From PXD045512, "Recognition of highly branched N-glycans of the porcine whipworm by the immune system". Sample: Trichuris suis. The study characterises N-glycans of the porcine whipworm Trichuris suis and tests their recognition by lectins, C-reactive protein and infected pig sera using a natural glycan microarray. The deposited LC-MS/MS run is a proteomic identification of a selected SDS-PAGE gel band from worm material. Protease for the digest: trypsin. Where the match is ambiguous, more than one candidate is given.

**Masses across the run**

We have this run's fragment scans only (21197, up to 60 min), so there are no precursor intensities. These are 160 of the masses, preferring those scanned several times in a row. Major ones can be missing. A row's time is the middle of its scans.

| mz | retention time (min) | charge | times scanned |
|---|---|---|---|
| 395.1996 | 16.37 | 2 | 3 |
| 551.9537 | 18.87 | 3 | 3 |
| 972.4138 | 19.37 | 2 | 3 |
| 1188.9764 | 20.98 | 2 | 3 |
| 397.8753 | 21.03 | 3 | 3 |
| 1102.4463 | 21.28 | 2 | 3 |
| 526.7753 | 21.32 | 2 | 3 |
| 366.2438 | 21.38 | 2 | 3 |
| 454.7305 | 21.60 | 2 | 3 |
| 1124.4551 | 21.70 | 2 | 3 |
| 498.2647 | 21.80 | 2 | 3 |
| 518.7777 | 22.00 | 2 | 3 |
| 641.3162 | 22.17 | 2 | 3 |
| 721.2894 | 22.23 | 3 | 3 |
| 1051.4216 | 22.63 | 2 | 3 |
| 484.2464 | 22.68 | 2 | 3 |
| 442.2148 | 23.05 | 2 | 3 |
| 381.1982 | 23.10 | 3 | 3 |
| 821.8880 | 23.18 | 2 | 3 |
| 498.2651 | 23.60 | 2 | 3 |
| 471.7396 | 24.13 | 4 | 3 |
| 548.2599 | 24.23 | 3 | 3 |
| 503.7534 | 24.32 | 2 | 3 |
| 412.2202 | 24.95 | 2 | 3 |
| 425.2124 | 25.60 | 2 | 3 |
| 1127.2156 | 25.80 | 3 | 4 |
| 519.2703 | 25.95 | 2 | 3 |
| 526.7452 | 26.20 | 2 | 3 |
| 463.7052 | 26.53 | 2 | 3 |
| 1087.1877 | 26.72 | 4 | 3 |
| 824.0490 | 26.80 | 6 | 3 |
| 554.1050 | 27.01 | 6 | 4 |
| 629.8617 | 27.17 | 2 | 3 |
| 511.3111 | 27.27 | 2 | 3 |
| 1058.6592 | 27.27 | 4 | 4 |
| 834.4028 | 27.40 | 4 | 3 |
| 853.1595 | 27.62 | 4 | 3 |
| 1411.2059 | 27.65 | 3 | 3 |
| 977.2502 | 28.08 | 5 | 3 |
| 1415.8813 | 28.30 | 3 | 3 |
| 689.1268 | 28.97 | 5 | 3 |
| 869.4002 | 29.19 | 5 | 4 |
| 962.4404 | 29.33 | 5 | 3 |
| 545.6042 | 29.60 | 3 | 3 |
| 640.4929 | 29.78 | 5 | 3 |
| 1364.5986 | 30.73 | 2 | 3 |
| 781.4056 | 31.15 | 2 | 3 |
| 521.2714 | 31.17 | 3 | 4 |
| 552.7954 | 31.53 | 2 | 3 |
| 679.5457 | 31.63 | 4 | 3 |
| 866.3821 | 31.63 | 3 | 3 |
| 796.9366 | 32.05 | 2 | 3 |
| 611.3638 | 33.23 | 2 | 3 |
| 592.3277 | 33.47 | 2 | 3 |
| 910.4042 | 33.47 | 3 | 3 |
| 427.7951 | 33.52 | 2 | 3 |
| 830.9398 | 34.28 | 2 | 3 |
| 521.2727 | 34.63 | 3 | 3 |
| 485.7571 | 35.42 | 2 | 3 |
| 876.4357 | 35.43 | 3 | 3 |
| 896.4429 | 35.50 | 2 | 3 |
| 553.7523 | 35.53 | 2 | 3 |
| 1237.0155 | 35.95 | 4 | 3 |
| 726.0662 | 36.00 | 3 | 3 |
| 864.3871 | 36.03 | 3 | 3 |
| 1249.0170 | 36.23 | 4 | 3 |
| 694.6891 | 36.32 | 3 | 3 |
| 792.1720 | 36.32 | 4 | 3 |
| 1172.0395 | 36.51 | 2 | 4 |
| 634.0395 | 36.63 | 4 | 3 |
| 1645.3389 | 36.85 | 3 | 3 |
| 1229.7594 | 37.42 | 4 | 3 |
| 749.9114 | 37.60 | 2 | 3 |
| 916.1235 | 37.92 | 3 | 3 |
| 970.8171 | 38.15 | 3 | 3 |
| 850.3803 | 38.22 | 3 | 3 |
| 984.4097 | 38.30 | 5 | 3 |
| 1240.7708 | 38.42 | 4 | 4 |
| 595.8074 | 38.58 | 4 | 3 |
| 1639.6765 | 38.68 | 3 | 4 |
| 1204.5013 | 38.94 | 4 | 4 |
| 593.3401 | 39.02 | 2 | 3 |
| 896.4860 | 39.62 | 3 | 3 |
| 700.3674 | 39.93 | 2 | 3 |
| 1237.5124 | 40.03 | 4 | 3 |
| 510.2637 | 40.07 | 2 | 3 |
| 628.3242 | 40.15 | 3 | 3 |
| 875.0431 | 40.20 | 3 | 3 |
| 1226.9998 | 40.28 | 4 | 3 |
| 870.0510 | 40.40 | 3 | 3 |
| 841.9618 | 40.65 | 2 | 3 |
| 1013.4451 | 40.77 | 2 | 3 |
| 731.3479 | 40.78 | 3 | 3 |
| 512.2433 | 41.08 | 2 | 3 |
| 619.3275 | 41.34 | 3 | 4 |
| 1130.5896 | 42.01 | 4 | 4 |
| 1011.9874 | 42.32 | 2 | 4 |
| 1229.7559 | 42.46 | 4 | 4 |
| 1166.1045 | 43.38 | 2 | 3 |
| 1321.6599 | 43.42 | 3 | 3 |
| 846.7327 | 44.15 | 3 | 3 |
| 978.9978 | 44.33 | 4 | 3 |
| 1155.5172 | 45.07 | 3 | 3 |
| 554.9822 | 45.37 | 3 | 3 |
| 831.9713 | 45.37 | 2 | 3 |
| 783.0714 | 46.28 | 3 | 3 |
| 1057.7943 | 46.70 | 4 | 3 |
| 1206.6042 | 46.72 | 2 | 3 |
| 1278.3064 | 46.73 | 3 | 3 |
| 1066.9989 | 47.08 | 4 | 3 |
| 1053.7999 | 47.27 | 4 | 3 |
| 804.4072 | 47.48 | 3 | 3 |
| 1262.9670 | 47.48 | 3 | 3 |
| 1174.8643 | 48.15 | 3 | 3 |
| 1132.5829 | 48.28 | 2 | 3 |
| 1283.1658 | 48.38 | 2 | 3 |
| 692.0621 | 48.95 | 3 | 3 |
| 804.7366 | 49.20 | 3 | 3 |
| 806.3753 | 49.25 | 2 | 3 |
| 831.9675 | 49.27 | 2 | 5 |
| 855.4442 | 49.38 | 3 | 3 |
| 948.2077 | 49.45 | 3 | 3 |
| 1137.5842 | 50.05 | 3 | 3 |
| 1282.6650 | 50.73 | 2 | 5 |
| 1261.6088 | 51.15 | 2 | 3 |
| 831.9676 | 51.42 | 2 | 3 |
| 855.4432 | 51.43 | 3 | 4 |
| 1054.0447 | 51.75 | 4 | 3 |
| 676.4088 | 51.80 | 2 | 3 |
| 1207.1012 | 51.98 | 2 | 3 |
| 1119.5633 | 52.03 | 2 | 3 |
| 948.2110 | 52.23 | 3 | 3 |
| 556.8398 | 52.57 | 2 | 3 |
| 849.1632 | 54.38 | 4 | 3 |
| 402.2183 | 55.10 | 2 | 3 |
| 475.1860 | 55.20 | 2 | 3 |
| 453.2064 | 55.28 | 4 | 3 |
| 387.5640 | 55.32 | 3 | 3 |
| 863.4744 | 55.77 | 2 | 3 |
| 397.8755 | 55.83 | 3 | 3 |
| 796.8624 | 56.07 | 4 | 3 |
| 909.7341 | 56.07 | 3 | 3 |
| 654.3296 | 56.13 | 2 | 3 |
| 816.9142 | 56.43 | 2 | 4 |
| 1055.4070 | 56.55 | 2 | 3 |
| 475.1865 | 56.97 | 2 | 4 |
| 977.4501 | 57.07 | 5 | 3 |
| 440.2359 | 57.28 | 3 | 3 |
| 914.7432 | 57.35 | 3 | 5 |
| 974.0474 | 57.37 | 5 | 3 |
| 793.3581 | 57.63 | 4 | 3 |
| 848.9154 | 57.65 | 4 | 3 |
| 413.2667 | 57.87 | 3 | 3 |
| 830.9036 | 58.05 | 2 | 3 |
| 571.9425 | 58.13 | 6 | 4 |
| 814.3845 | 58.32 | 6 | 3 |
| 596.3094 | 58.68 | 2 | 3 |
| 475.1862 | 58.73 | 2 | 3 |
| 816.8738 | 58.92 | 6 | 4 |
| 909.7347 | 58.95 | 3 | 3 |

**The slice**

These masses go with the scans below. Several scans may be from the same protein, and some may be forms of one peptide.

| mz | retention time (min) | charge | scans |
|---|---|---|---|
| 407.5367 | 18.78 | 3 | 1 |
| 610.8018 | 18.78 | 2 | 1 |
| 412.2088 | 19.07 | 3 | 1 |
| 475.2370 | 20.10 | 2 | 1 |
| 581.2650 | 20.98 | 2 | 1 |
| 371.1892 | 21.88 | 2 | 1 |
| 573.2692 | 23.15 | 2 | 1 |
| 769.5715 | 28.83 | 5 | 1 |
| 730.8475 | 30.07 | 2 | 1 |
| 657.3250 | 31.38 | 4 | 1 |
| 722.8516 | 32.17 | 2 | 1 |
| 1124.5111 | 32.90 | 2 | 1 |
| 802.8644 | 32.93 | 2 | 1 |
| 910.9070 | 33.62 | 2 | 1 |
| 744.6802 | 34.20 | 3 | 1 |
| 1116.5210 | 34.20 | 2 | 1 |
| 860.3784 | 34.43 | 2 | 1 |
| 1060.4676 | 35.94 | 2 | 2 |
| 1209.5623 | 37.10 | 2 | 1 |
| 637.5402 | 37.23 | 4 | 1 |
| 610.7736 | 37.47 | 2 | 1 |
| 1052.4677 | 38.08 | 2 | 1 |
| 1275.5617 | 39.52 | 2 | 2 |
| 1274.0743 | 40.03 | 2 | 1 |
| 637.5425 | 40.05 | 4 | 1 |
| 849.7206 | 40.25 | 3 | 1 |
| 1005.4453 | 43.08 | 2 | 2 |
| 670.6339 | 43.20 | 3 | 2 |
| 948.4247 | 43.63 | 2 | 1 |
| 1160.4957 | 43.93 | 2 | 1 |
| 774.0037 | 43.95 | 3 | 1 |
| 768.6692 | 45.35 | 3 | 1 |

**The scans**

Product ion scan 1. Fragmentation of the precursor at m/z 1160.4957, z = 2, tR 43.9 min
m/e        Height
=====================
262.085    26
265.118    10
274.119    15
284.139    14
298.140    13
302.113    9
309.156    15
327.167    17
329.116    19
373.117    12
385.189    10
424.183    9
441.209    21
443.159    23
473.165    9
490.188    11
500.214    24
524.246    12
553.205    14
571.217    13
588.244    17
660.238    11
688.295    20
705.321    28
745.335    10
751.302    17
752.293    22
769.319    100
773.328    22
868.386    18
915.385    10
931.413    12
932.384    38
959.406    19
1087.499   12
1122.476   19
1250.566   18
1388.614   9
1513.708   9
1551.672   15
Explained peaks: 769.319 -> y6; 932.384 -> y7; 705.321 -> y6-CH4SO; 500.214 -> internal PWTD; 443.159 -> y3; 773.328 -> internal PWTDC(cam)L; 752.293 -> y6-NH3; 441.209 -> internal PTQN; 329.116 -> y2; 868.386 -> y7-CH4SO; 588.244 -> internal PTQNM(ox); 327.167 -> internal PTQ; 751.302 -> y6-H2O; 274.119 -> a2; 1551.672 -> b11; 309.156 -> internal PTQ-H2O; 553.205 -> y4-H2O; 571.217 -> y4; 265.118 -> y2-CH4SO; 385.189 -> internal PWT; 1388.614 -> b10; 302.113 -> b2
Suggested sequence: DWKPWTDC(cam)LWYPTQNM(ox)Y, probability 90%

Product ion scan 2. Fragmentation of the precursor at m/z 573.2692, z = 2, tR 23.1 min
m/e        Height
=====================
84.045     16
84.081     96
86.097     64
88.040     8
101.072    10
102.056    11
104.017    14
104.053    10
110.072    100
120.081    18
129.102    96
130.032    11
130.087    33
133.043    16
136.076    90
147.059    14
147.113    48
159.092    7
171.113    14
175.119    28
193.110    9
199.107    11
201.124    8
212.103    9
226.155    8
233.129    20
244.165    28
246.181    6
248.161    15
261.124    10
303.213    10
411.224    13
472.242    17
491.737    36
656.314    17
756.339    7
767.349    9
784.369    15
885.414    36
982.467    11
Explained peaks: 84.081 -> imm(K-NH3); 129.102 -> y1-H2O; 136.076 -> imm(Y); 147.113 -> y1; 885.414 -> y7; 491.737 -> y8++; 130.087 -> y1-NH3; 233.129 -> a2; 656.314 -> y5; 84.045 -> imm(Q-NH3); 784.369 -> y6; 248.161 -> y2; 411.224 -> y3; 982.467 -> y8; 101.072 -> imm(Q); 104.053 -> imm(M); 261.124 -> b2
Suggested sequence: YPTQNMYTK, probability 99%

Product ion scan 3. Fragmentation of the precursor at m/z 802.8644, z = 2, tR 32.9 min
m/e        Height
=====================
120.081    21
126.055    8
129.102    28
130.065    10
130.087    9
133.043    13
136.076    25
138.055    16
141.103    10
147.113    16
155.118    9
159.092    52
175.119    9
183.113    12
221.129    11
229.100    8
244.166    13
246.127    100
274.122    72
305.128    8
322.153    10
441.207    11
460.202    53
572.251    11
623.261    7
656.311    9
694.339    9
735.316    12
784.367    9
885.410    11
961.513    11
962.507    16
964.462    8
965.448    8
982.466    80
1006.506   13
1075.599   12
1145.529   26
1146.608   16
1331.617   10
Compared with scan 2, this peptide measures about 459.19 Da heavier. Shared peaks include that scan's y1, y5, y6, y7 and y8.
Explained peaks: 246.127 -> a2; 982.466 -> y8; 274.122 -> b2; 460.202 -> b3; 159.092 -> imm(W); 129.102 -> y1-H2O; 1145.529 -> y9; 136.076 -> imm(Y); 147.113 -> y1; 133.043 -> a1; 735.316 -> internal PTQNMY; 441.207 -> internal PTQN; 572.251 -> internal PTQNM; 885.410 -> y7; 1331.617 -> y10; 656.311 -> y5; 130.087 -> y1-NH3; 784.367 -> y6; 964.462 -> y8-H2O; 965.448 -> y8-NH3; 623.261 -> b4
Suggested sequence: C(cam)LWYPTQNMYTK, probability 99%

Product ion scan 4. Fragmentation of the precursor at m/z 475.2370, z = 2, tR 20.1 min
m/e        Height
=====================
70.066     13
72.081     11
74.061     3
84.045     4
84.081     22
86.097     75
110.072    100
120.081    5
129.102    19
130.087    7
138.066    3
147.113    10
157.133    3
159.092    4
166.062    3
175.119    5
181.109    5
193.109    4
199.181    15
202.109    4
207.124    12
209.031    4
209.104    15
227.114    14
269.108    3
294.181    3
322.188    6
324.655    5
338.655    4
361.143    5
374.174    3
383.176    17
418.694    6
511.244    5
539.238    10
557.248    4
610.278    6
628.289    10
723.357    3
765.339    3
Explained peaks: 110.072 -> imm(H); 86.097 -> imm(L/I); 383.176 -> y7++; 209.104 -> y2-H2O; 227.114 -> y2; 628.289 -> y6; 322.188 -> b3; 610.278 -> b6; 418.694 -> y8++; 557.248 -> y5; 157.133 -> a2; 765.339 -> y7; 723.357 -> b7
Suggested sequence: IAHAC(cam)GLHA, probability 99%

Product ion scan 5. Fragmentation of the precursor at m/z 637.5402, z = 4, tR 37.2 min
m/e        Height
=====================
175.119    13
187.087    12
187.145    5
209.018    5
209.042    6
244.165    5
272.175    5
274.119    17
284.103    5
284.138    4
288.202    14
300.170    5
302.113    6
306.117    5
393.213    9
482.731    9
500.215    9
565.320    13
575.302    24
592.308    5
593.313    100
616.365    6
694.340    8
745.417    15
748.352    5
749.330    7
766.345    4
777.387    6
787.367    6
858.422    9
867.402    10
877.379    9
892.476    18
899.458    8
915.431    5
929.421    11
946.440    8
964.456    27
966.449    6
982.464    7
Explained peaks: 964.456 -> y8-H2O; 274.119 -> a2; 929.421 -> b7; 867.402 -> y13++; 500.215 -> internal PWTD; 482.731 -> y8-H2O++; 393.213 -> y3-H2O; 946.440 -> b14++; 982.464 -> y8; 302.113 -> b2; 284.103 -> b2-H2O; 766.345 -> y6-H2O
Suggested sequence: DWKPWTDC(pam)LWYPTQNMYTK, probability 35%

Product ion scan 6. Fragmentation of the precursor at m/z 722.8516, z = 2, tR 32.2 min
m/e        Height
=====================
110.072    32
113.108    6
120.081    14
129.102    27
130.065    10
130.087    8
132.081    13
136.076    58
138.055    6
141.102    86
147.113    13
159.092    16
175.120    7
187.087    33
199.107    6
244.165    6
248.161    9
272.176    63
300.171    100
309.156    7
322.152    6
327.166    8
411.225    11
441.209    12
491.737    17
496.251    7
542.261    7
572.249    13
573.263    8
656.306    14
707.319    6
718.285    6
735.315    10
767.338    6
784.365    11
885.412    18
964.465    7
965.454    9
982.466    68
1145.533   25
Compared with scan 3, the neutral mass is about 160.03 Da lighter. Recurring here: scan 3's y1, y5, y6, y7, y8 and y9. Moved by the same mass: scan 3's b3 to 300.171 (b2 here).
Explained peaks: 300.171 -> b2; 982.466 -> y8; 272.176 -> a2; 136.076 -> imm(Y); 129.102 -> y1-H2O; 1145.533 -> y9; 885.412 -> y7; 491.737 -> y8++; 159.092 -> imm(W); 656.306 -> y5; 147.113 -> y1; 572.249 -> internal PTQNM; 441.209 -> internal PTQN; 784.365 -> y6; 411.225 -> y3; 735.315 -> internal PTQNMY; 248.161 -> y2; 130.087 -> y1-NH3; 327.166 -> internal PTQ; 573.263 -> y9++; 964.465 -> y8-H2O; 542.261 -> y4; 309.156 -> internal PTQ-H2O; 767.338 -> y6-NH3; 199.107 -> internal PT
Suggested sequence: LWYPTQNMYTK, probability 99%

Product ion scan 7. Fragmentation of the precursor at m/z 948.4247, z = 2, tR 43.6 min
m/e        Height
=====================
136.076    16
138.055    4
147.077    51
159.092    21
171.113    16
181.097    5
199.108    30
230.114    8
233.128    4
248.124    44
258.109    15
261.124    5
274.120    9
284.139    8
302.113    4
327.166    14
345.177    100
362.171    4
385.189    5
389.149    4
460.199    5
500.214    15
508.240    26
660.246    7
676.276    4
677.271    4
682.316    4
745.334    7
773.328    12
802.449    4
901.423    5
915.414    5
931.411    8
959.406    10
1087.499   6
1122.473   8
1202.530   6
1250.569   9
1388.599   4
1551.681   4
Relative to scan 1, the neutral mass is about 424.14 Da lighter. Recurring here: that scan's b2, b10 and b11. Moved by the same mass: scan 1's y4 to 147.077 (y1 here), y6 to 345.177 (y3 here), y7 to 508.240 (y4 here).
Explained peaks: 345.177 -> y3; 147.077 -> y1; 248.124 -> y2; 199.108 -> internal PT; 508.240 -> y4; 159.092 -> imm(W); 171.113 -> internal PT-CO; 136.076 -> imm(Y); 500.214 -> internal PWTD; 327.166 -> y3-H2O; 773.328 -> internal PWTDC(cam)L; 274.120 -> a2; 284.139 -> internal PW; 230.114 -> y2-H2O; 660.246 -> internal PWTDC(cam); 1202.530 -> b9; 261.124 -> internal YP; 385.189 -> internal PWT; 460.199 -> internal C(cam)LW; 181.097 -> internal PT-H2O; 362.171 -> internal YPT; 233.128 -> internal YP-CO; 389.149 -> internal DC(cam)L; 1551.681 -> b11; 302.113 -> b2; 1388.599 -> b10
Suggested sequence: DWKPWTDC(cam)LWYPTQ, probability 90%

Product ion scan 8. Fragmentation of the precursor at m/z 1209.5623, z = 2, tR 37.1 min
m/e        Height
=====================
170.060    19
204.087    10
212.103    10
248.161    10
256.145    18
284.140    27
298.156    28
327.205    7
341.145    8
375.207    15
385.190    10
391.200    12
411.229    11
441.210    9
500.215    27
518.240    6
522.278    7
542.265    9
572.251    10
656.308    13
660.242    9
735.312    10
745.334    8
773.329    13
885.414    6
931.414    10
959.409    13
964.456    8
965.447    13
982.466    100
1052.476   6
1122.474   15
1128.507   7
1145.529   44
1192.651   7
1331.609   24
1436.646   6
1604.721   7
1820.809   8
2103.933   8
Against scan 3, the neutral mass is about 813.40 Da heavier. Shared peaks include scan 3's y5, y7, y8, y9 and y10. Shifted by that mass: that scan's b4 to 1436.646 (b10 here).
Explained peaks: 982.466 -> y8; 1145.529 -> y9; 298.156 -> b2-NH3; 284.140 -> internal PW; 500.215 -> internal PWTD; 1331.609 -> y10; 256.145 -> internal PW-CO; 656.308 -> y5; 773.329 -> internal PWTDC(cam)L; 965.447 -> y8-NH3; 385.190 -> internal PWT; 735.312 -> internal PTQNMY; 248.161 -> y2; 572.251 -> internal PTQNM; 441.210 -> internal PTQN; 660.242 -> internal PWTDC(cam); 542.265 -> y4; 964.456 -> y8-H2O; 1820.809 -> y14; 2103.933 -> y16; 1604.721 -> y12; 1128.507 -> y9-NH3; 1436.646 -> b10; 885.414 -> y7; 1052.476 -> y16++
Suggested sequence: WKPWTDC(cam)LWYPTQNMYTK, probability 99%

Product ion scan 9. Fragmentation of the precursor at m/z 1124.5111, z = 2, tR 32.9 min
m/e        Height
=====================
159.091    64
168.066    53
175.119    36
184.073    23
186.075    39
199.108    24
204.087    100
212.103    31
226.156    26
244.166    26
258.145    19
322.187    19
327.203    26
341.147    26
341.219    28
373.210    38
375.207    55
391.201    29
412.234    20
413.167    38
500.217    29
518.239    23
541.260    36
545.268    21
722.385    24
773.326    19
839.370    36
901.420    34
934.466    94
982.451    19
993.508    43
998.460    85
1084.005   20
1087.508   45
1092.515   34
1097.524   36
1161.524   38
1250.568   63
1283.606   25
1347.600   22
Explained peaks: 934.466 -> y8-CH4SO; 998.460 -> y8; 159.091 -> imm(W); 1250.568 -> b9; 1087.508 -> b8; 1161.524 -> y9; 1097.524 -> y9-CH4SO; 901.420 -> b7; 1092.515 -> p-CH4SO++; 500.217 -> internal PWTD; 226.156 -> b2; 1283.606 -> y10-CH4SO; 1347.600 -> b10; 412.234 -> b3; 773.326 -> internal PWTDC(cam)L
Suggested sequence: KPWTDC(cam)LWYPTQNM(ox)YTK, probability 75%; else KPWTDC(cam)LWYP(ox)TQNMYTK, probability 10%

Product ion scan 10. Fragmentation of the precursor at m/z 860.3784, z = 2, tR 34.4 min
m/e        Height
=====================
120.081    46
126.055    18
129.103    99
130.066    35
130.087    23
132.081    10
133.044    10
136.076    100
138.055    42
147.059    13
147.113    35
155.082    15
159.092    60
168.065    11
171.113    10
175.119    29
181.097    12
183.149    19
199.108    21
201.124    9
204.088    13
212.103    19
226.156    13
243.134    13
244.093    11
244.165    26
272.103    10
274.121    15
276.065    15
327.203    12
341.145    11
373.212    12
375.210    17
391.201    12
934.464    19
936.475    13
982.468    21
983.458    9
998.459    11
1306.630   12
Explained peaks: 136.076 -> imm(Y); 129.103 -> y1-H2O; 159.092 -> imm(W); 147.113 -> y1; 130.087 -> y1-NH3; 982.468 -> y8; 276.065 -> b2; 133.044 -> imm(C(cam))
Suggested sequence: DC(cam)LWYPTQNMYTK, probability 40%

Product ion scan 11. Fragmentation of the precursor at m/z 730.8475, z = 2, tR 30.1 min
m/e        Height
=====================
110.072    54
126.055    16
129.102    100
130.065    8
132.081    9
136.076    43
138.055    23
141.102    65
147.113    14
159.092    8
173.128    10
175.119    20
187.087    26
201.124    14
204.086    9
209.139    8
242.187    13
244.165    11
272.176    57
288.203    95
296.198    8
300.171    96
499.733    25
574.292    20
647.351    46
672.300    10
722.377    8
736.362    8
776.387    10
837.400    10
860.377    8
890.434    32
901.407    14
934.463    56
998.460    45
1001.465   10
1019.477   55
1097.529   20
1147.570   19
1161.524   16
Relative to scan 6, this peptide measures about 15.99 Da heavier. Shared peaks include that scan's b2 and y1. Moved by the same mass, divided by the ion's charge: that scan's y5 to 672.300, y7 to 901.407, y8 to 998.460, y8++ to 499.733, y9 to 1161.524.
Explained peaks: 129.102 -> y1-H2O; 300.171 -> b2; 272.176 -> a2; 934.463 -> y8-CH4SO; 998.460 -> y8; 136.076 -> imm(Y); 499.733 -> y8++; 1097.529 -> y9-CH4SO; 1161.524 -> y9; 901.407 -> y7; 147.113 -> y1; 672.300 -> y5; 736.362 -> y6-CH4SO; 159.092 -> imm(W)
Suggested sequence: LWYPTQNM(ox)YTK, probability 99%

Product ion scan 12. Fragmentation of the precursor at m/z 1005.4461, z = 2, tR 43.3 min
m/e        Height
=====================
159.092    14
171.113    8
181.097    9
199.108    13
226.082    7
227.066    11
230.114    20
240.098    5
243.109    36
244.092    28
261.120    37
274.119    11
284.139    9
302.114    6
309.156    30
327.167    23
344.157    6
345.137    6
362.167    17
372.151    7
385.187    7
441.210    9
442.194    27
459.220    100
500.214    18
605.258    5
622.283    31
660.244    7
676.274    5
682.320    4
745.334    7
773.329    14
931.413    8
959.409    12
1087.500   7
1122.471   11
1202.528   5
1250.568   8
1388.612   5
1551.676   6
Relative to scan 7, this peptide measures about 114.04 Da heavier. Recurring here: scan 7's b2, b9, b10 and b11. Moved by the same mass: that scan's y1 to 261.120 (y2 here), y2 to 362.167 (y3 here), y3 to 459.220 (y4 here), y4 to 622.283 (y5 here).
Explained peaks: 459.220 -> y4; 261.120 -> y2; 243.109 -> y2-H2O; 622.283 -> y5; 309.156 -> internal PTQ-H2O; 244.092 -> y2-NH3; 442.194 -> y4-NH3; 327.167 -> internal PTQ; 230.114 -> internal TQ; 500.214 -> internal PWTD; 362.167 -> y3; 159.092 -> imm(W); 773.329 -> internal PWTDC(cam)L; 199.108 -> internal PT; 274.119 -> a2; 181.097 -> internal PT-H2O; 284.139 -> internal PW; 441.210 -> y4-H2O; 171.113 -> internal PT-CO; 660.244 -> internal PWTDC(cam); 385.187 -> internal PWT; 344.157 -> y3-H2O; 345.137 -> y3-NH3; 302.114 -> b2; 1551.676 -> b11; 605.258 -> y5-NH3; 1388.612 -> b10; 1202.528 -> b9
Suggested sequence: DWKPWTDC(cam)LWYPTQN, probability 90%

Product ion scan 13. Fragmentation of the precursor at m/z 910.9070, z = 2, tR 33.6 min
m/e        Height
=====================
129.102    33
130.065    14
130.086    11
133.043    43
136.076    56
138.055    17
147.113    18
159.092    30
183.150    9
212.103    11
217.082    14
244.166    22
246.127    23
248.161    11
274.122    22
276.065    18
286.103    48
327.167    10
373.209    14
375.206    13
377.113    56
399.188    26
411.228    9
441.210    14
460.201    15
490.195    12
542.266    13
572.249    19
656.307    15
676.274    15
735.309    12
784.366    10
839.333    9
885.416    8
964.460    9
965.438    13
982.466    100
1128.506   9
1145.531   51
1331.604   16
Against scan 3, this peptide measures about 216.09 Da heavier. Recurring here: scan 3's y1, y5, y6, y7, y8, y9 and y10. Moved by the same mass: that scan's b2 to 490.195 (b4 here), b3 to 676.274 (b5 here), b4 to 839.333 (b6 here).
Explained peaks: 982.466 -> y8; 136.076 -> imm(Y); 377.113 -> b3; 1145.531 -> y9; 133.043 -> imm(C(cam)); 129.102 -> y1-H2O; 159.092 -> imm(W); 246.127 -> internal C(cam)L-CO; 274.122 -> internal C(cam)L; 572.249 -> internal PTQNM; 147.113 -> y1; 276.065 -> internal DC(cam); 1331.604 -> y10; 656.307 -> y5; 460.201 -> internal C(cam)LW; 676.274 -> b5; 441.210 -> internal PTQN; 217.082 -> b2; 542.266 -> y4; 965.438 -> y8-NH3; 490.195 -> b4; 735.309 -> internal PTQNMY; 130.086 -> y1-NH3; 248.161 -> y2; 784.366 -> y6; 327.167 -> internal PTQ; 411.228 -> y3; 839.333 -> b6; 964.460 -> y8-H2O; 1128.506 -> y9-NH3; 885.416 -> y7
Suggested sequence: TDC(cam)LWYPTQNMYTK, probability 99%

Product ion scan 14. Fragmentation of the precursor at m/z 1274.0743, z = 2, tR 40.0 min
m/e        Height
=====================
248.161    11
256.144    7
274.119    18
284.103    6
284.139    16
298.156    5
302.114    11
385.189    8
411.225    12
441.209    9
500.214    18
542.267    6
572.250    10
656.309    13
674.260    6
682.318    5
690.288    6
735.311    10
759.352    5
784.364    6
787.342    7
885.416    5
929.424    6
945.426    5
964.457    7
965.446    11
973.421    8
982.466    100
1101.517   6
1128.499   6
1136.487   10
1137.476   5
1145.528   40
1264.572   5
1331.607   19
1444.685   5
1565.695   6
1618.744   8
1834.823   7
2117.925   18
Compared with scan 8, this peptide measures about 129.02 Da heavier. The peaks in common include that scan's y2, y4, y5, y7, y8, y9 and y10. Shifted by that mass: that scan's b10 to 1565.695 (b11 here).
Explained peaks: 982.466 -> y8; 1145.528 -> y9; 1331.607 -> y10; 500.214 -> internal PWTD; 274.119 -> a2; 2117.925 -> y16; 284.139 -> internal PW; 656.309 -> y5; 411.225 -> y3; 965.446 -> y8-NH3; 302.114 -> b2; 248.161 -> y2; 735.311 -> internal PTQNMY; 572.250 -> internal PTQNM; 441.209 -> internal PTQN; 1618.744 -> y12; 385.189 -> internal PWT; 787.342 -> internal PWTDC(pam)L; 964.457 -> y8-H2O; 1834.823 -> y14; 256.144 -> internal PW-CO; 542.267 -> y4; 784.364 -> y6; 929.424 -> b7; 284.103 -> b2-H2O; 1128.499 -> y9-NH3; 674.260 -> internal PWTDC(pam); 1565.695 -> b11; 885.416 -> y7; 1444.685 -> y11
Suggested sequence: DWKPWTDC(pam)LWYPTQNMYTK, probability 90%

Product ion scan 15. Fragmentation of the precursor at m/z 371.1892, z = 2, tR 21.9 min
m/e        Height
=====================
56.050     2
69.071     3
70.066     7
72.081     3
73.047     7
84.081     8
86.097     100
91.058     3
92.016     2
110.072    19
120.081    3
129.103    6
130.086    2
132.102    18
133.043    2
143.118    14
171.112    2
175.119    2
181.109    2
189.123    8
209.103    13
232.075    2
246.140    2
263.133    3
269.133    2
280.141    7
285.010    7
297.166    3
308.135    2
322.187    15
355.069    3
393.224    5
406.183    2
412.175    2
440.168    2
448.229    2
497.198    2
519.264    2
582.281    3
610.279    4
Explained peaks: 86.097 -> imm(L/I); 110.072 -> imm(H); 132.102 -> y1; 322.187 -> b3; 209.103 -> internal AH; 189.123 -> y2; 280.141 -> internal AHA; 393.224 -> b4; 610.279 -> b6; 582.281 -> a6; 181.109 -> internal AH-CO; 232.075 -> internal AC(cam); 440.168 -> internal AHAC(cam); 171.112 -> y2-H2O; 133.043 -> imm(C(cam))
Suggested sequence: IAHAC(cam)GL, probability 85%

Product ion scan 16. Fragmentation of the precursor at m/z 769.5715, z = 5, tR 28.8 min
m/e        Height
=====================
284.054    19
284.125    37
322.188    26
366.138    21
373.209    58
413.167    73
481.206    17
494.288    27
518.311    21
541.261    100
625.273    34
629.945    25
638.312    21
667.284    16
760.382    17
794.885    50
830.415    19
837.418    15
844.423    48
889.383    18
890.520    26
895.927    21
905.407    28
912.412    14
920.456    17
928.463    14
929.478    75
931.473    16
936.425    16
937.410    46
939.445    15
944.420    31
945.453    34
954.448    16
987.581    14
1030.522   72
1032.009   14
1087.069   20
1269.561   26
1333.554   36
Explained peaks: 541.261 -> internal PGEEK; 929.478 -> b18++; 413.167 -> internal PGEE; 794.885 -> b15++; 844.423 -> b16++; 937.410 -> y16++; 284.125 -> internal PGE; 1333.554 -> y11; 625.273 -> y16+++; 905.407 -> y16-CH4SO++; 1269.561 -> y11-CH4SO; 322.188 -> b3; 667.284 -> y11++
Suggested sequence: IAHAC(cam)GLHADRN(deam)LTGVLGIPGEEKPPPM(ox)C(cam)GHC(cam)SFK, probability 45%

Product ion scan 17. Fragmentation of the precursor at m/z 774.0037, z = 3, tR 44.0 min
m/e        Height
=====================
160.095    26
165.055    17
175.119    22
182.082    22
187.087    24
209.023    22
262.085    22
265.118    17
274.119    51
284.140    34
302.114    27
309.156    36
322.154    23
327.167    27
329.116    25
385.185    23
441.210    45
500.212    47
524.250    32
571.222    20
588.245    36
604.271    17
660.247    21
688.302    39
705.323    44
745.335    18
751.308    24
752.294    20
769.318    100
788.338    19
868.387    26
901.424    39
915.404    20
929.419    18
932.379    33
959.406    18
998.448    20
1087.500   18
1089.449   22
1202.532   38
Same neutral mass as scan 1, in a different charge state and at about the same time. Shared peaks include scan 1's b2, y2, y4, y6 and y7.
Explained peaks: 769.318 -> y6; 274.119 -> a2; 500.212 -> internal PWTD; 441.210 -> internal PTQN; 705.323 -> y6-CH4SO; 901.424 -> a7; 1202.532 -> b9; 588.245 -> internal PTQNM(ox); 309.156 -> internal PTQ-H2O; 932.379 -> y7; 327.167 -> internal PTQ; 302.114 -> b2; 868.387 -> y7-CH4SO; 329.116 -> y2; 751.308 -> y6-H2O; 385.185 -> internal PWT; 1089.449 -> b8; 182.082 -> y1; 660.247 -> internal PWTDC(cam); 752.294 -> y6-NH3; 571.222 -> y4; 929.419 -> b7; 265.118 -> y2-CH4SO
Suggested sequence: DWKPWTDC(cam)LWYPTQNM(ox)Y, probability 99%

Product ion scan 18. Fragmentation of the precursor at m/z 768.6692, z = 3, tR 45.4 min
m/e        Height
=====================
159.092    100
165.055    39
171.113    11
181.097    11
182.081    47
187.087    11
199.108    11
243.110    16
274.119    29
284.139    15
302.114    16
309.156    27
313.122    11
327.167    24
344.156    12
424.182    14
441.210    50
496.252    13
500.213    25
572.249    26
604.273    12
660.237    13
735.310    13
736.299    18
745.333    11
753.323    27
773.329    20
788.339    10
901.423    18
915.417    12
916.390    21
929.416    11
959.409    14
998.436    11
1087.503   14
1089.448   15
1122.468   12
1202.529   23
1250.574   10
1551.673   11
Against scan 1, the neutral mass is about 15.99 Da lighter. Recurring here: scan 1's b2 and b11. Shifted by that mass: scan 1's y2 to 313.122, y6 to 753.323, y7 to 916.390.
Explained peaks: 159.092 -> imm(W); 441.210 -> internal PTQN; 182.081 -> y1; 274.119 -> a2; 309.156 -> internal PTQ-H2O; 753.323 -> y6; 572.249 -> internal PTQNM; 500.213 -> internal PWTD; 327.167 -> internal PTQ; 1202.529 -> b9; 916.390 -> y7; 773.329 -> internal PWTDC(cam)L; 736.299 -> y6-NH3; 901.423 -> a7; 243.110 -> internal QN; 302.114 -> b2; 284.139 -> internal PW; 1089.448 -> b8; 735.310 -> y6-H2O; 344.156 -> internal TQN; 199.108 -> internal PT; 1551.673 -> b11; 313.122 -> y2; 171.113 -> internal PT-CO; 929.416 -> b7; 181.097 -> internal PT-H2O
Suggested sequence: DWKPWTDC(cam)LWYPTQNMY, probability 99%

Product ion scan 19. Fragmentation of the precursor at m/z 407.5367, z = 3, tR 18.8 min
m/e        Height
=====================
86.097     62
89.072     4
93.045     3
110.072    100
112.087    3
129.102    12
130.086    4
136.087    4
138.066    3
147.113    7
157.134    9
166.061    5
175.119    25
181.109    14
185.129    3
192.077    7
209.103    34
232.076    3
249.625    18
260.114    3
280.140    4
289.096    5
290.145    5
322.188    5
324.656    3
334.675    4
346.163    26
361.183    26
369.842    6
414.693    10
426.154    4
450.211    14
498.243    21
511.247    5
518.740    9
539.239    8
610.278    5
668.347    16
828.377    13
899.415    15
Compared with scan 4, the neutral mass is about 271.13 Da heavier. The peaks in common include scan 4's b3 and b6. Shifted by that mass, divided by the ion's charge: that scan's y2 to 498.243 (y4 here), y5 to 828.377 (y7 here), y6 to 899.415 (y8 here), y7++ to 518.740 (y9++ here).
Explained peaks: 110.072 -> imm(H); 86.097 -> imm(L/I); 209.103 -> internal AH; 346.163 -> y9+++; 361.183 -> y3; 175.119 -> y1; 498.243 -> y4; 249.625 -> y4++; 668.347 -> y6; 899.415 -> y8; 181.109 -> internal AH-CO; 450.211 -> y8++; 828.377 -> y7; 414.693 -> y7++; 518.740 -> y9++; 157.134 -> a2; 369.842 -> y10+++; 290.145 -> y2; 322.188 -> b3; 289.096 -> internal AC(cam)G; 610.278 -> b6; 426.154 -> internal HAC(cam)G; 334.675 -> y6++; 280.140 -> internal AHA; 232.076 -> internal AC(cam); 185.129 -> b2; 112.087 -> imm(R-NH3)
Suggested sequence: IAHAC(cam)GLHADR, probability 99%

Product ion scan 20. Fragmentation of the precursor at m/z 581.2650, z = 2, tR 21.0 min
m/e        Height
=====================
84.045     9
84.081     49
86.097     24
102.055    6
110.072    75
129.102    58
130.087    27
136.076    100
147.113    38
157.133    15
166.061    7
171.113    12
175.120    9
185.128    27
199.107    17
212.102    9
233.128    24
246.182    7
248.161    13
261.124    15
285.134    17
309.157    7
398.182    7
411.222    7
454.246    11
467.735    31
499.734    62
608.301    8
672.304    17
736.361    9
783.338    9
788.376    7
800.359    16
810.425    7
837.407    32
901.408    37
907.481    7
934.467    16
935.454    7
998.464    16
Relative to scan 2, the neutral mass is about 15.99 Da heavier. Recurring here: that scan's b2, y1, y2 and y3. Moved by the same mass, divided by the ion's charge: that scan's y5 to 672.304, y6 to 800.359, y7 to 901.408, y8 to 998.464, y8++ to 499.734.
Explained peaks: 136.076 -> imm(Y); 499.734 -> y8++; 129.102 -> y1-H2O; 84.081 -> imm(K-NH3); 147.113 -> y1; 901.408 -> y7; 837.407 -> y7-CH4SO; 467.735 -> y8-CH4SO++; 130.087 -> y1-NH3; 233.128 -> a2; 672.304 -> y5; 199.107 -> internal PT; 934.467 -> y8-CH4SO; 800.359 -> y6; 998.464 -> y8; 261.124 -> b2; 248.161 -> y2; 171.113 -> internal PT-CO; 84.045 -> imm(Q-NH3); 736.361 -> y6-CH4SO; 783.338 -> y6-NH3; 608.301 -> y5-CH4SO; 411.222 -> y3
Suggested sequence: YPTQNM(ox)YTK, probability 99%

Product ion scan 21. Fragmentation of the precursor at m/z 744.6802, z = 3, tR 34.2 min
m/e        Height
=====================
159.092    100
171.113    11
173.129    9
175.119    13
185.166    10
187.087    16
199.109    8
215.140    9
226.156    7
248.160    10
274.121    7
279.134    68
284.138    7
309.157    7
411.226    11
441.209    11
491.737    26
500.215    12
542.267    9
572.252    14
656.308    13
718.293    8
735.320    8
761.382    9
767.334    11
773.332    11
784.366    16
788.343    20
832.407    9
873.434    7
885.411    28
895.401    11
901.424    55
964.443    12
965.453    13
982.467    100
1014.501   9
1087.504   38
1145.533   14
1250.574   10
Relative to scan 8, this peptide measures about 186.09 Da lighter. Recurring here: that scan's y2, y4, y5, y7, y8 and y9. Moved by the same mass: that scan's b10 to 1250.574 (b9 here).
Explained peaks: 982.467 -> y8; 159.092 -> imm(W); 901.424 -> b7; 1087.504 -> b8; 885.411 -> y7; 491.737 -> y8++; 788.343 -> b6; 784.366 -> y6; 1145.533 -> y9; 572.252 -> internal PTQNM; 656.308 -> y5; 500.215 -> internal PWTD; 171.113 -> internal PT-CO; 773.332 -> internal PWTDC(cam)L; 411.226 -> y3; 441.209 -> internal PTQN; 767.334 -> y6-NH3; 248.160 -> y2; 1250.574 -> b9; 542.267 -> y4; 199.109 -> internal PT; 873.434 -> a7; 284.138 -> internal PW; 274.121 -> internal C(cam)L; 226.156 -> b2
Suggested sequence: KPWTDC(cam)LWYPTQNMYTK, probability 99%

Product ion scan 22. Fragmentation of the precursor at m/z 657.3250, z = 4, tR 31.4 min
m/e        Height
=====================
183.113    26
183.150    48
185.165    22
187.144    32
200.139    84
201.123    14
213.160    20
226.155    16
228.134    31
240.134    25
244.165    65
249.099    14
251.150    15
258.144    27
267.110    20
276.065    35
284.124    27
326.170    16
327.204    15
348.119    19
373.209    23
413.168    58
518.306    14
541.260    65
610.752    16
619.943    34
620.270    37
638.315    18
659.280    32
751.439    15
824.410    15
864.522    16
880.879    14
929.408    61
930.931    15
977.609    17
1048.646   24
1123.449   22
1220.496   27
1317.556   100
Explained peaks: 1317.556 -> y11; 200.139 -> a2; 541.260 -> internal PGEEK; 929.408 -> y16++; 413.168 -> internal PGEE; 619.943 -> y16+++; 659.280 -> y11++; 228.134 -> b2; 284.124 -> internal PGE; 1220.496 -> y10; 258.144 -> internal TGV; 240.134 -> internal TGV-H2O; 1123.449 -> y9; 638.315 -> internal PGEEKP; 610.752 -> y10++; 327.204 -> internal GVLG; 751.439 -> b8-NH3; 880.879 -> y15++
Suggested sequence: NLTGVLGIPGEEKPPPMC(cam)GHC(cam)SFK picked at isotope +1, probability 90%

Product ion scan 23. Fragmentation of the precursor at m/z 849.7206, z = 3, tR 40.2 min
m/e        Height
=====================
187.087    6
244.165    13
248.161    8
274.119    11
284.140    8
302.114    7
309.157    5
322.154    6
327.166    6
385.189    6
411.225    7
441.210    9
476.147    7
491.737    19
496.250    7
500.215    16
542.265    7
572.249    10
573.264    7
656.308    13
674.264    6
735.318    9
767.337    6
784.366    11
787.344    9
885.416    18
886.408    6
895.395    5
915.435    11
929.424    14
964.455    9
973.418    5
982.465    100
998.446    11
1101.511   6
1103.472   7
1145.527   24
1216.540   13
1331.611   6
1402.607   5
The same neutral mass as scan 14, in a different charge state and at about the same time. Recurring here: that scan's y3, y4, y5, y6, y7, y8, y9 and y10.
Explained peaks: 982.465 -> y8; 1145.527 -> y9; 491.737 -> y8++; 885.416 -> y7; 500.215 -> internal PWTD; 929.424 -> b7; 656.308 -> y5; 1216.540 -> b9; 784.366 -> y6; 274.119 -> a2; 572.249 -> internal PTQNM; 441.210 -> internal PTQN; 964.455 -> y8-H2O; 787.344 -> internal PWTDC(pam)L; 735.318 -> internal PTQNMY; 248.161 -> y2; 284.140 -> internal PW; 1103.472 -> b8; 411.225 -> y3; 573.264 -> y9++; 542.265 -> y4; 302.114 -> b2; 1331.611 -> y10; 385.189 -> internal PWT; 327.166 -> internal PTQ; 767.337 -> y6-NH3; 674.264 -> internal PWTDC(pam); 309.157 -> internal PTQ-H2O
Suggested sequence: DWKPWTDC(pam)LWYPTQNMYTK, probability 90%

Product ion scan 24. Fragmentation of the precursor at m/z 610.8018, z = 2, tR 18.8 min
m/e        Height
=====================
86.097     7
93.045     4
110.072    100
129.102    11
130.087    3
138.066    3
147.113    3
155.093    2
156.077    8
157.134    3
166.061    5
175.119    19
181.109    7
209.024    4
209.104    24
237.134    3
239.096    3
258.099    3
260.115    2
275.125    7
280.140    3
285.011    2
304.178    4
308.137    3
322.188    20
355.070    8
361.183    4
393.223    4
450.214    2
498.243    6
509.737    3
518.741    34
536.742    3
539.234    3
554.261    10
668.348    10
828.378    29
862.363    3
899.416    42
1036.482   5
The same neutral mass as scan 19, in a different charge state and at about the same time. The peaks in common include that scan's y1, y3, y4, y6, y7, y8, y8++ and y9++.
Explained peaks: 110.072 -> imm(H); 899.416 -> y8; 518.741 -> y9++; 828.378 -> y7; 209.104 -> internal AH; 322.188 -> b3; 175.119 -> y1; 668.348 -> y6; 554.261 -> y10++; 86.097 -> imm(L/I); 181.109 -> internal AH-CO; 498.243 -> y4; 1036.482 -> y9; 304.178 -> b3-H2O; 361.183 -> y3; 393.223 -> b4; 280.140 -> internal AHA; 157.134 -> a2; 509.737 -> y9-H2O++; 450.214 -> y8++
Suggested sequence: IAHAC(cam)GLHADR, probability 99%

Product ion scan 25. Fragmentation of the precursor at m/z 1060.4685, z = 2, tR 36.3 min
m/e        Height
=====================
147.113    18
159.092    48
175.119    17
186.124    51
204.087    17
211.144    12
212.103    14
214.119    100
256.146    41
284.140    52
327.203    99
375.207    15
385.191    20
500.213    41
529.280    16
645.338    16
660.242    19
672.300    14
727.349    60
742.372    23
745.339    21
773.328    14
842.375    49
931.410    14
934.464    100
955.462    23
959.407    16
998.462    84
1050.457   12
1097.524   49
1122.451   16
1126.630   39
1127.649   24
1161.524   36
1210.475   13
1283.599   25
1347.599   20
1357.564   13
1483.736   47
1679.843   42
Relative to scan 11, this peptide measures about 659.24 Da heavier. Shared peaks include that scan's y1, y5, y8 and y9. Moved by the same mass: that scan's b2 to 959.407 (b7 here).
Explained peaks: 934.464 -> y8-CH4SO; 998.462 -> y8; 284.140 -> b2; 1097.524 -> y9-CH4SO; 159.092 -> imm(W); 256.146 -> a2; 500.213 -> b4; 1161.524 -> y9; 1283.599 -> y10-CH4SO; 385.191 -> b3; 1347.599 -> y10; 660.242 -> b5; 147.113 -> y1; 959.407 -> b7; 931.410 -> a7; 773.328 -> b6; 672.300 -> y5
Suggested sequence: PWTDC(cam)LWYPTQNM(ox)YTK, probability 99%

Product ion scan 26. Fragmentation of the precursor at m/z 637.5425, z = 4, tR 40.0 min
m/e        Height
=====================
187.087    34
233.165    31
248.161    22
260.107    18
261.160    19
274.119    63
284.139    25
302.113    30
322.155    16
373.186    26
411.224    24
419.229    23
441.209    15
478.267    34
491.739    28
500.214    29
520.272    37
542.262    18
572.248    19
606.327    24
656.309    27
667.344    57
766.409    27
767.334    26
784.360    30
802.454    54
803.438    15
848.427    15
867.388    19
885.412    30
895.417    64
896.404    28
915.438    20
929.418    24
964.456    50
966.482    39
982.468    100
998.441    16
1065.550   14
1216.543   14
Same neutral mass as scan 23, in a different charge state and at about the same time. Recurring here: scan 23's y2, y3, y4, y5, y6, y7, y8 and y8++.
Explained peaks: 982.468 -> y8; 274.119 -> a2; 964.456 -> y8-H2O; 885.412 -> y7; 302.113 -> b2; 784.360 -> y6; 500.214 -> internal PWTD; 491.739 -> y8++; 656.309 -> y5; 767.334 -> y6-NH3; 284.139 -> internal PW; 411.224 -> y3; 929.418 -> b7; 248.161 -> y2; 572.248 -> internal PTQNM; 867.388 -> y13++; 542.262 -> y4; 441.209 -> internal PTQN; 1216.543 -> b9
Suggested sequence: DWKPWTDC(pam)LWYPTQNMYTK, probability 70%

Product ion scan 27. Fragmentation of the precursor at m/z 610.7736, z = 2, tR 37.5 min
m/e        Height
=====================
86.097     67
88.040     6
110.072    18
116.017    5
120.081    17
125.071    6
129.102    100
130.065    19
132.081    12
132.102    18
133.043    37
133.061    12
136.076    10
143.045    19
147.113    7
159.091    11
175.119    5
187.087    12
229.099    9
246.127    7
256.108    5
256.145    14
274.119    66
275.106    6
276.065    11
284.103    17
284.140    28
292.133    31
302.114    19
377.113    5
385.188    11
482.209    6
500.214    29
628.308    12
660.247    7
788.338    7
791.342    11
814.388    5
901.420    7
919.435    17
Explained peaks: 86.097 -> imm(L/I); 274.119 -> a2; 133.043 -> imm(C(cam)); 292.133 -> y2; 500.214 -> internal PWTD; 302.114 -> b2; 132.102 -> y1; 284.103 -> b2-H2O; 919.435 -> y7; 791.342 -> y6; 159.091 -> imm(W); 385.188 -> internal PWT; 901.420 -> y7-H2O; 660.247 -> internal PWTDC(cam); 88.040 -> a1; 377.113 -> internal TDC(cam); 814.388 -> b6
Suggested sequence: DWKPWTDC(cam)L, probability 98%

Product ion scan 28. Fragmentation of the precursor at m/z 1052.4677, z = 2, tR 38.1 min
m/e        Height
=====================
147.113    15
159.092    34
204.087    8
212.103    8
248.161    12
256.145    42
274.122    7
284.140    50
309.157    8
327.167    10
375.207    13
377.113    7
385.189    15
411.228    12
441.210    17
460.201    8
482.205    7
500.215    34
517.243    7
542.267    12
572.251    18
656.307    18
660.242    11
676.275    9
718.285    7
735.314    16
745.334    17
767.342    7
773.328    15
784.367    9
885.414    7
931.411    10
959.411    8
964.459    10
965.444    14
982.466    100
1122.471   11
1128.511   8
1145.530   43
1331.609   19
Against scan 25, this peptide measures about 16.00 Da lighter. The peaks in common include that scan's b2, b3, b4, b5, b6, b7 and y1. Moved by the same mass: scan 25's y5 to 656.307, y8 to 982.466, y9 to 1145.530, y10 to 1331.609.
Explained peaks: 982.466 -> y8; 284.140 -> b2; 1145.530 -> y9; 256.145 -> a2; 159.092 -> imm(W); 500.215 -> b4; 1331.609 -> y10; 656.307 -> y5; 572.251 -> internal PTQNM; 441.210 -> internal PTQN; 745.334 -> a6; 735.314 -> internal PTQNMY; 385.189 -> b3; 773.328 -> b6; 147.113 -> y1; 965.444 -> y8-NH3; 248.161 -> y2; 411.228 -> y3; 542.267 -> y4; 1122.471 -> b8; 660.242 -> b5; 931.411 -> a7; 327.167 -> internal PTQ; 964.459 -> y8-H2O; 784.367 -> y6; 460.201 -> internal C(cam)LW; 309.157 -> internal PTQ-H2O; 959.411 -> b7; 1128.511 -> y9-NH3; 482.205 -> b4-H2O; 885.414 -> y7; 767.342 -> y6-NH3; 377.113 -> internal TDC(cam); 274.122 -> internal C(cam)L
Suggested sequence: PWTDC(cam)LWYPTQNMYTK, probability 99%

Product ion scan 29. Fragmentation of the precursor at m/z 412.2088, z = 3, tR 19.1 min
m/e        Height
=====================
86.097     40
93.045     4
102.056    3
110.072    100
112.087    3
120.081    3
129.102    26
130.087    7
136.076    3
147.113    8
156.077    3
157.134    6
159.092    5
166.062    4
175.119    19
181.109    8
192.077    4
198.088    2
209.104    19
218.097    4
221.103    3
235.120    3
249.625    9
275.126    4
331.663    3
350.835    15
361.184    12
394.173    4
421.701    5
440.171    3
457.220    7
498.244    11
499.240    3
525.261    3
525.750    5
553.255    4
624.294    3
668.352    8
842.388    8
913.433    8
Relative to scan 24, the neutral mass is about 14.02 Da heavier. The peaks in common include scan 24's y1, y3, y4 and y6. Shifted by that mass, divided by the ion's charge: that scan's y7 to 842.388, y8 to 913.433, y8++ to 457.220, y9++ to 525.750.
Explained peaks: 110.072 -> imm(H); 86.097 -> imm(L/I); 175.119 -> y1; 209.104 -> internal AH; 350.835 -> y9+++; 361.184 -> y3; 498.244 -> y4; 249.625 -> y4++; 842.388 -> y7; 668.352 -> y6; 181.109 -> internal AH-CO; 913.433 -> y8; 457.220 -> y8++; 157.134 -> a2; 525.750 -> y9++; 421.701 -> y7++; 440.171 -> internal HAC(pam)G; 112.087 -> imm(R-NH3); 624.294 -> b6
Suggested sequence: IAHAC(pam)GLHADR, probability 90%

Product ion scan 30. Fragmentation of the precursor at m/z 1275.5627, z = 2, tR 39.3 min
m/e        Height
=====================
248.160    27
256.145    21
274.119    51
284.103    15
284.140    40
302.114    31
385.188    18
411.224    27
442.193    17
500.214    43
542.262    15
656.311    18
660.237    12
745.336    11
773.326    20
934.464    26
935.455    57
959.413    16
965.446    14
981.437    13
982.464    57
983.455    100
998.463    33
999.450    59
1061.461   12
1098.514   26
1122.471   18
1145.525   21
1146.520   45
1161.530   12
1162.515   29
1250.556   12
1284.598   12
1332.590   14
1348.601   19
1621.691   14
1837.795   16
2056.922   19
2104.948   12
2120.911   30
Relative to scan 17, this peptide measures about 230.12 Da heavier. Shared peaks include scan 17's b2. Shifted by that mass: that scan's y6 to 999.450 (y8 here), y7 to 1162.515 (y9 here).
Explained peaks: 999.450 -> y8; 274.119 -> a2; 500.214 -> internal PWTD; 302.114 -> b2; 2120.911 -> y16; 1162.515 -> y9; 248.160 -> y2; 411.224 -> y3; 773.326 -> internal PWTDC(cam)L; 1348.601 -> y10; 656.311 -> y5; 385.188 -> internal PWT; 1837.795 -> y14; 542.262 -> y4; 284.103 -> b2-H2O; 1621.691 -> y12; 981.437 -> y8-H2O; 1061.461 -> b16-H2O++
Suggested sequence: DWKPWTDC(cam)LWYP(ox)TQ(deam)NMYTK, probability 65%; else DWKPWTDC(cam)LW(ox)YPTQ(deam)NMYTK, probability 15%; else DWKP(ox)WTDC(cam)LWYPTQ(deam)NMYTK, probability 10%

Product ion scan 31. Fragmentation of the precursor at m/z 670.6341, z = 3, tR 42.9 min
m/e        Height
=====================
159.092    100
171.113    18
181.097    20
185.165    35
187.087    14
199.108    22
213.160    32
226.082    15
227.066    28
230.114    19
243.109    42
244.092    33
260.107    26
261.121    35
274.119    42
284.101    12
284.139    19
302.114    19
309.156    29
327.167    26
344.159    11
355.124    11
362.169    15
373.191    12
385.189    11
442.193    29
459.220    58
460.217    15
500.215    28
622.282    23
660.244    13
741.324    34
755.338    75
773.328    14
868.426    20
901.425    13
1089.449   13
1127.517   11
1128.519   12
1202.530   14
Same neutral mass as scan 12, at another charge and at about the same time. Recurring here: that scan's b2, b9, y2, y3, y4 and y5.
Explained peaks: 159.092 -> imm(W); 459.220 -> y4; 274.119 -> a2; 243.109 -> y2-H2O; 261.121 -> y2; 244.092 -> y2-NH3; 442.193 -> y4-NH3; 309.156 -> internal PTQ-H2O; 500.215 -> internal PWTD; 327.167 -> internal PTQ; 622.282 -> y5; 302.114 -> b2; 362.169 -> y3; 1202.530 -> b9; 773.328 -> internal PWTDC(cam)L; 1089.449 -> b8; 660.244 -> internal PWTDC(cam); 284.101 -> b2-H2O; 344.159 -> y3-H2O; 385.189 -> internal PWT
Suggested sequence: DWKPWTDC(cam)LWYPTQN, probability 99%

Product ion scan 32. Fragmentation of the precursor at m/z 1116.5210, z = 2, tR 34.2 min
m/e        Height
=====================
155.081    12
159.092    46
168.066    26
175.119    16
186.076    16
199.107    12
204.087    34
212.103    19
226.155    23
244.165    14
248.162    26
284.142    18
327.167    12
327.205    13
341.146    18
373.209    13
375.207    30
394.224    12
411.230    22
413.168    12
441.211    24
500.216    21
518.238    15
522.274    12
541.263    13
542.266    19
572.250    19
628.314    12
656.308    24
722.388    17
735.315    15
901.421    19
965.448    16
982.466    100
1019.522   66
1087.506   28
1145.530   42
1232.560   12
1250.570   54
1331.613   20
The same neutral mass as scan 21, at another charge and at about the same time. Recurring here: that scan's b8, b9, y2, y3, y4, y5, y8 and y9.
Explained peaks: 982.466 -> y8; 1250.570 -> b9; 159.092 -> imm(W); 1145.530 -> y9; 1087.506 -> b8; 248.162 -> y2; 441.211 -> internal PTQN; 656.308 -> y5; 226.155 -> b2; 411.230 -> y3; 500.216 -> internal PWTD; 1331.613 -> y10; 572.250 -> internal PTQNM; 542.266 -> y4; 901.421 -> b7; 284.142 -> internal PW; 965.448 -> y8-NH3; 735.315 -> internal PTQNMY; 327.167 -> internal PTQ; 199.107 -> internal PT; 394.224 -> b3-H2O; 628.314 -> b5; 1232.560 -> b9-H2O
Suggested sequence: KPWTDC(cam)LWYPTQNMYTK, probability 99%

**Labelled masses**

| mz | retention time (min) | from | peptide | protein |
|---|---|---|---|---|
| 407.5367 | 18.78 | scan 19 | IAHAC(cam)GLHADR | Uncharacterized protein (A0A085N0C9) |
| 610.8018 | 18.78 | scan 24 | IAHAC(cam)GLHADR | Uncharacterized protein (A0A085N0C9) |
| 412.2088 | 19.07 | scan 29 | IAHAC(pam)GLHADR | Uncharacterized protein (A0A085N0C9) |
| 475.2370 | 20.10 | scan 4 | IAHAC(cam)GLHA | Uncharacterized protein (A0A085N0C9) |
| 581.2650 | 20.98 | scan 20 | YPTQNM(ox)YTK | Uncharacterized protein (A0A085N0C9) |
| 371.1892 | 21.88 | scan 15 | IAHAC(cam)GL | Uncharacterized protein (A0A085N0C9) |
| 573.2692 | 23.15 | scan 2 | YPTQNMYTK | Uncharacterized protein (A0A085N0C9) |
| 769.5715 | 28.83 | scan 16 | IAHAC(cam)GLHADRN(deam)LTGVLGIPGEEKPPPM(ox)C(cam)GHC(cam)SFK (only a guess) | Uncharacterized protein (A0A085N0C9), if the peptide is right |
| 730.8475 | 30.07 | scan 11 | LWYPTQNM(ox)YTK | Uncharacterized protein (A0A085N0C9) |
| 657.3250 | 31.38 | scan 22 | NLTGVLGIPGEEKPPPMC(cam)GHC(cam)SFK picked at isotope +1 | Uncharacterized protein (A0A085N0C9) |
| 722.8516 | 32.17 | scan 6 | LWYPTQNMYTK | Uncharacterized protein (A0A085N0C9) |
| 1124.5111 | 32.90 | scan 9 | KPWTDC(cam)LWYPTQNM(ox)YTK (site uncertain) | Uncharacterized protein (A0A085N0C9) |
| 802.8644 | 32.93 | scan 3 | C(cam)LWYPTQNMYTK | Uncharacterized protein (A0A085N0C9) |
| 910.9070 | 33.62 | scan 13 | TDC(cam)LWYPTQNMYTK | Uncharacterized protein (A0A085N0C9) |
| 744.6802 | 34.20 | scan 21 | KPWTDC(cam)LWYPTQNMYTK | Uncharacterized protein (A0A085N0C9) |
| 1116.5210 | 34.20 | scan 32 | KPWTDC(cam)LWYPTQNMYTK | Uncharacterized protein (A0A085N0C9) |
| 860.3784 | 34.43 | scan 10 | DC(cam)LWYPTQNMYTK (only a guess) | Uncharacterized protein (A0A085N0C9), if the peptide is right |
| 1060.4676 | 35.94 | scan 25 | PWTDC(cam)LWYPTQNM(ox)YTK | Uncharacterized protein (A0A085N0C9) |
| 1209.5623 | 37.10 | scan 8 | WKPWTDC(cam)LWYPTQNMYTK | Uncharacterized protein (A0A085N0C9) |
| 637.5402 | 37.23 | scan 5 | DWKPWTDC(pam)LWYPTQNMYTK (only a guess) | Uncharacterized protein (A0A085N0C9), if the peptide is right |
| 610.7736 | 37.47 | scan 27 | DWKPWTDC(cam)L | Uncharacterized protein (A0A085N0C9) |
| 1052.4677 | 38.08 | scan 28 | PWTDC(cam)LWYPTQNMYTK | Uncharacterized protein (A0A085N0C9) |
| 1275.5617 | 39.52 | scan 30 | DWKPWTDC(cam)LWYP(ox)TQ(deam)NMYTK (site uncertain) | Uncharacterized protein (A0A085N0C9) |
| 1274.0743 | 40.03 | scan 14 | DWKPWTDC(pam)LWYPTQNMYTK | Uncharacterized protein (A0A085N0C9) |
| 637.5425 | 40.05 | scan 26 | DWKPWTDC(pam)LWYPTQNMYTK (uncertain) | Uncharacterized protein (A0A085N0C9), if the peptide is right |
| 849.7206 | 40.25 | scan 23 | DWKPWTDC(pam)LWYPTQNMYTK | Uncharacterized protein (A0A085N0C9) |
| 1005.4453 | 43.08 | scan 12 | DWKPWTDC(cam)LWYPTQN | Uncharacterized protein (A0A085N0C9) |
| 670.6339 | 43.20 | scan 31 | DWKPWTDC(cam)LWYPTQN | Uncharacterized protein (A0A085N0C9) |
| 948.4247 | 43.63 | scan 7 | DWKPWTDC(cam)LWYPTQ | Uncharacterized protein (A0A085N0C9) |
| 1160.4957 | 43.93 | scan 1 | DWKPWTDC(cam)LWYPTQNM(ox)Y | Uncharacterized protein (A0A085N0C9) |
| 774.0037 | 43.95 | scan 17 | DWKPWTDC(cam)LWYPTQNM(ox)Y | Uncharacterized protein (A0A085N0C9) |
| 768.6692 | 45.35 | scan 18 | DWKPWTDC(cam)LWYPTQNMY | Uncharacterized protein (A0A085N0C9) |

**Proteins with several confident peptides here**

- Scans 1, 2, 3, 4, 6, 7, 8, 9, 11, 12, 13, 14, 15, 17, 18, 19, 20, 21, 22, 23, 24, 25, 27, 28, 29, 30, 31 and 32: 16 peptides of Uncharacterized protein (M514_10152, A0A085N0C9). These scans cover residues 32-85 of its 408 residues. Scans 5, 10, 16 and 26 may belong here too.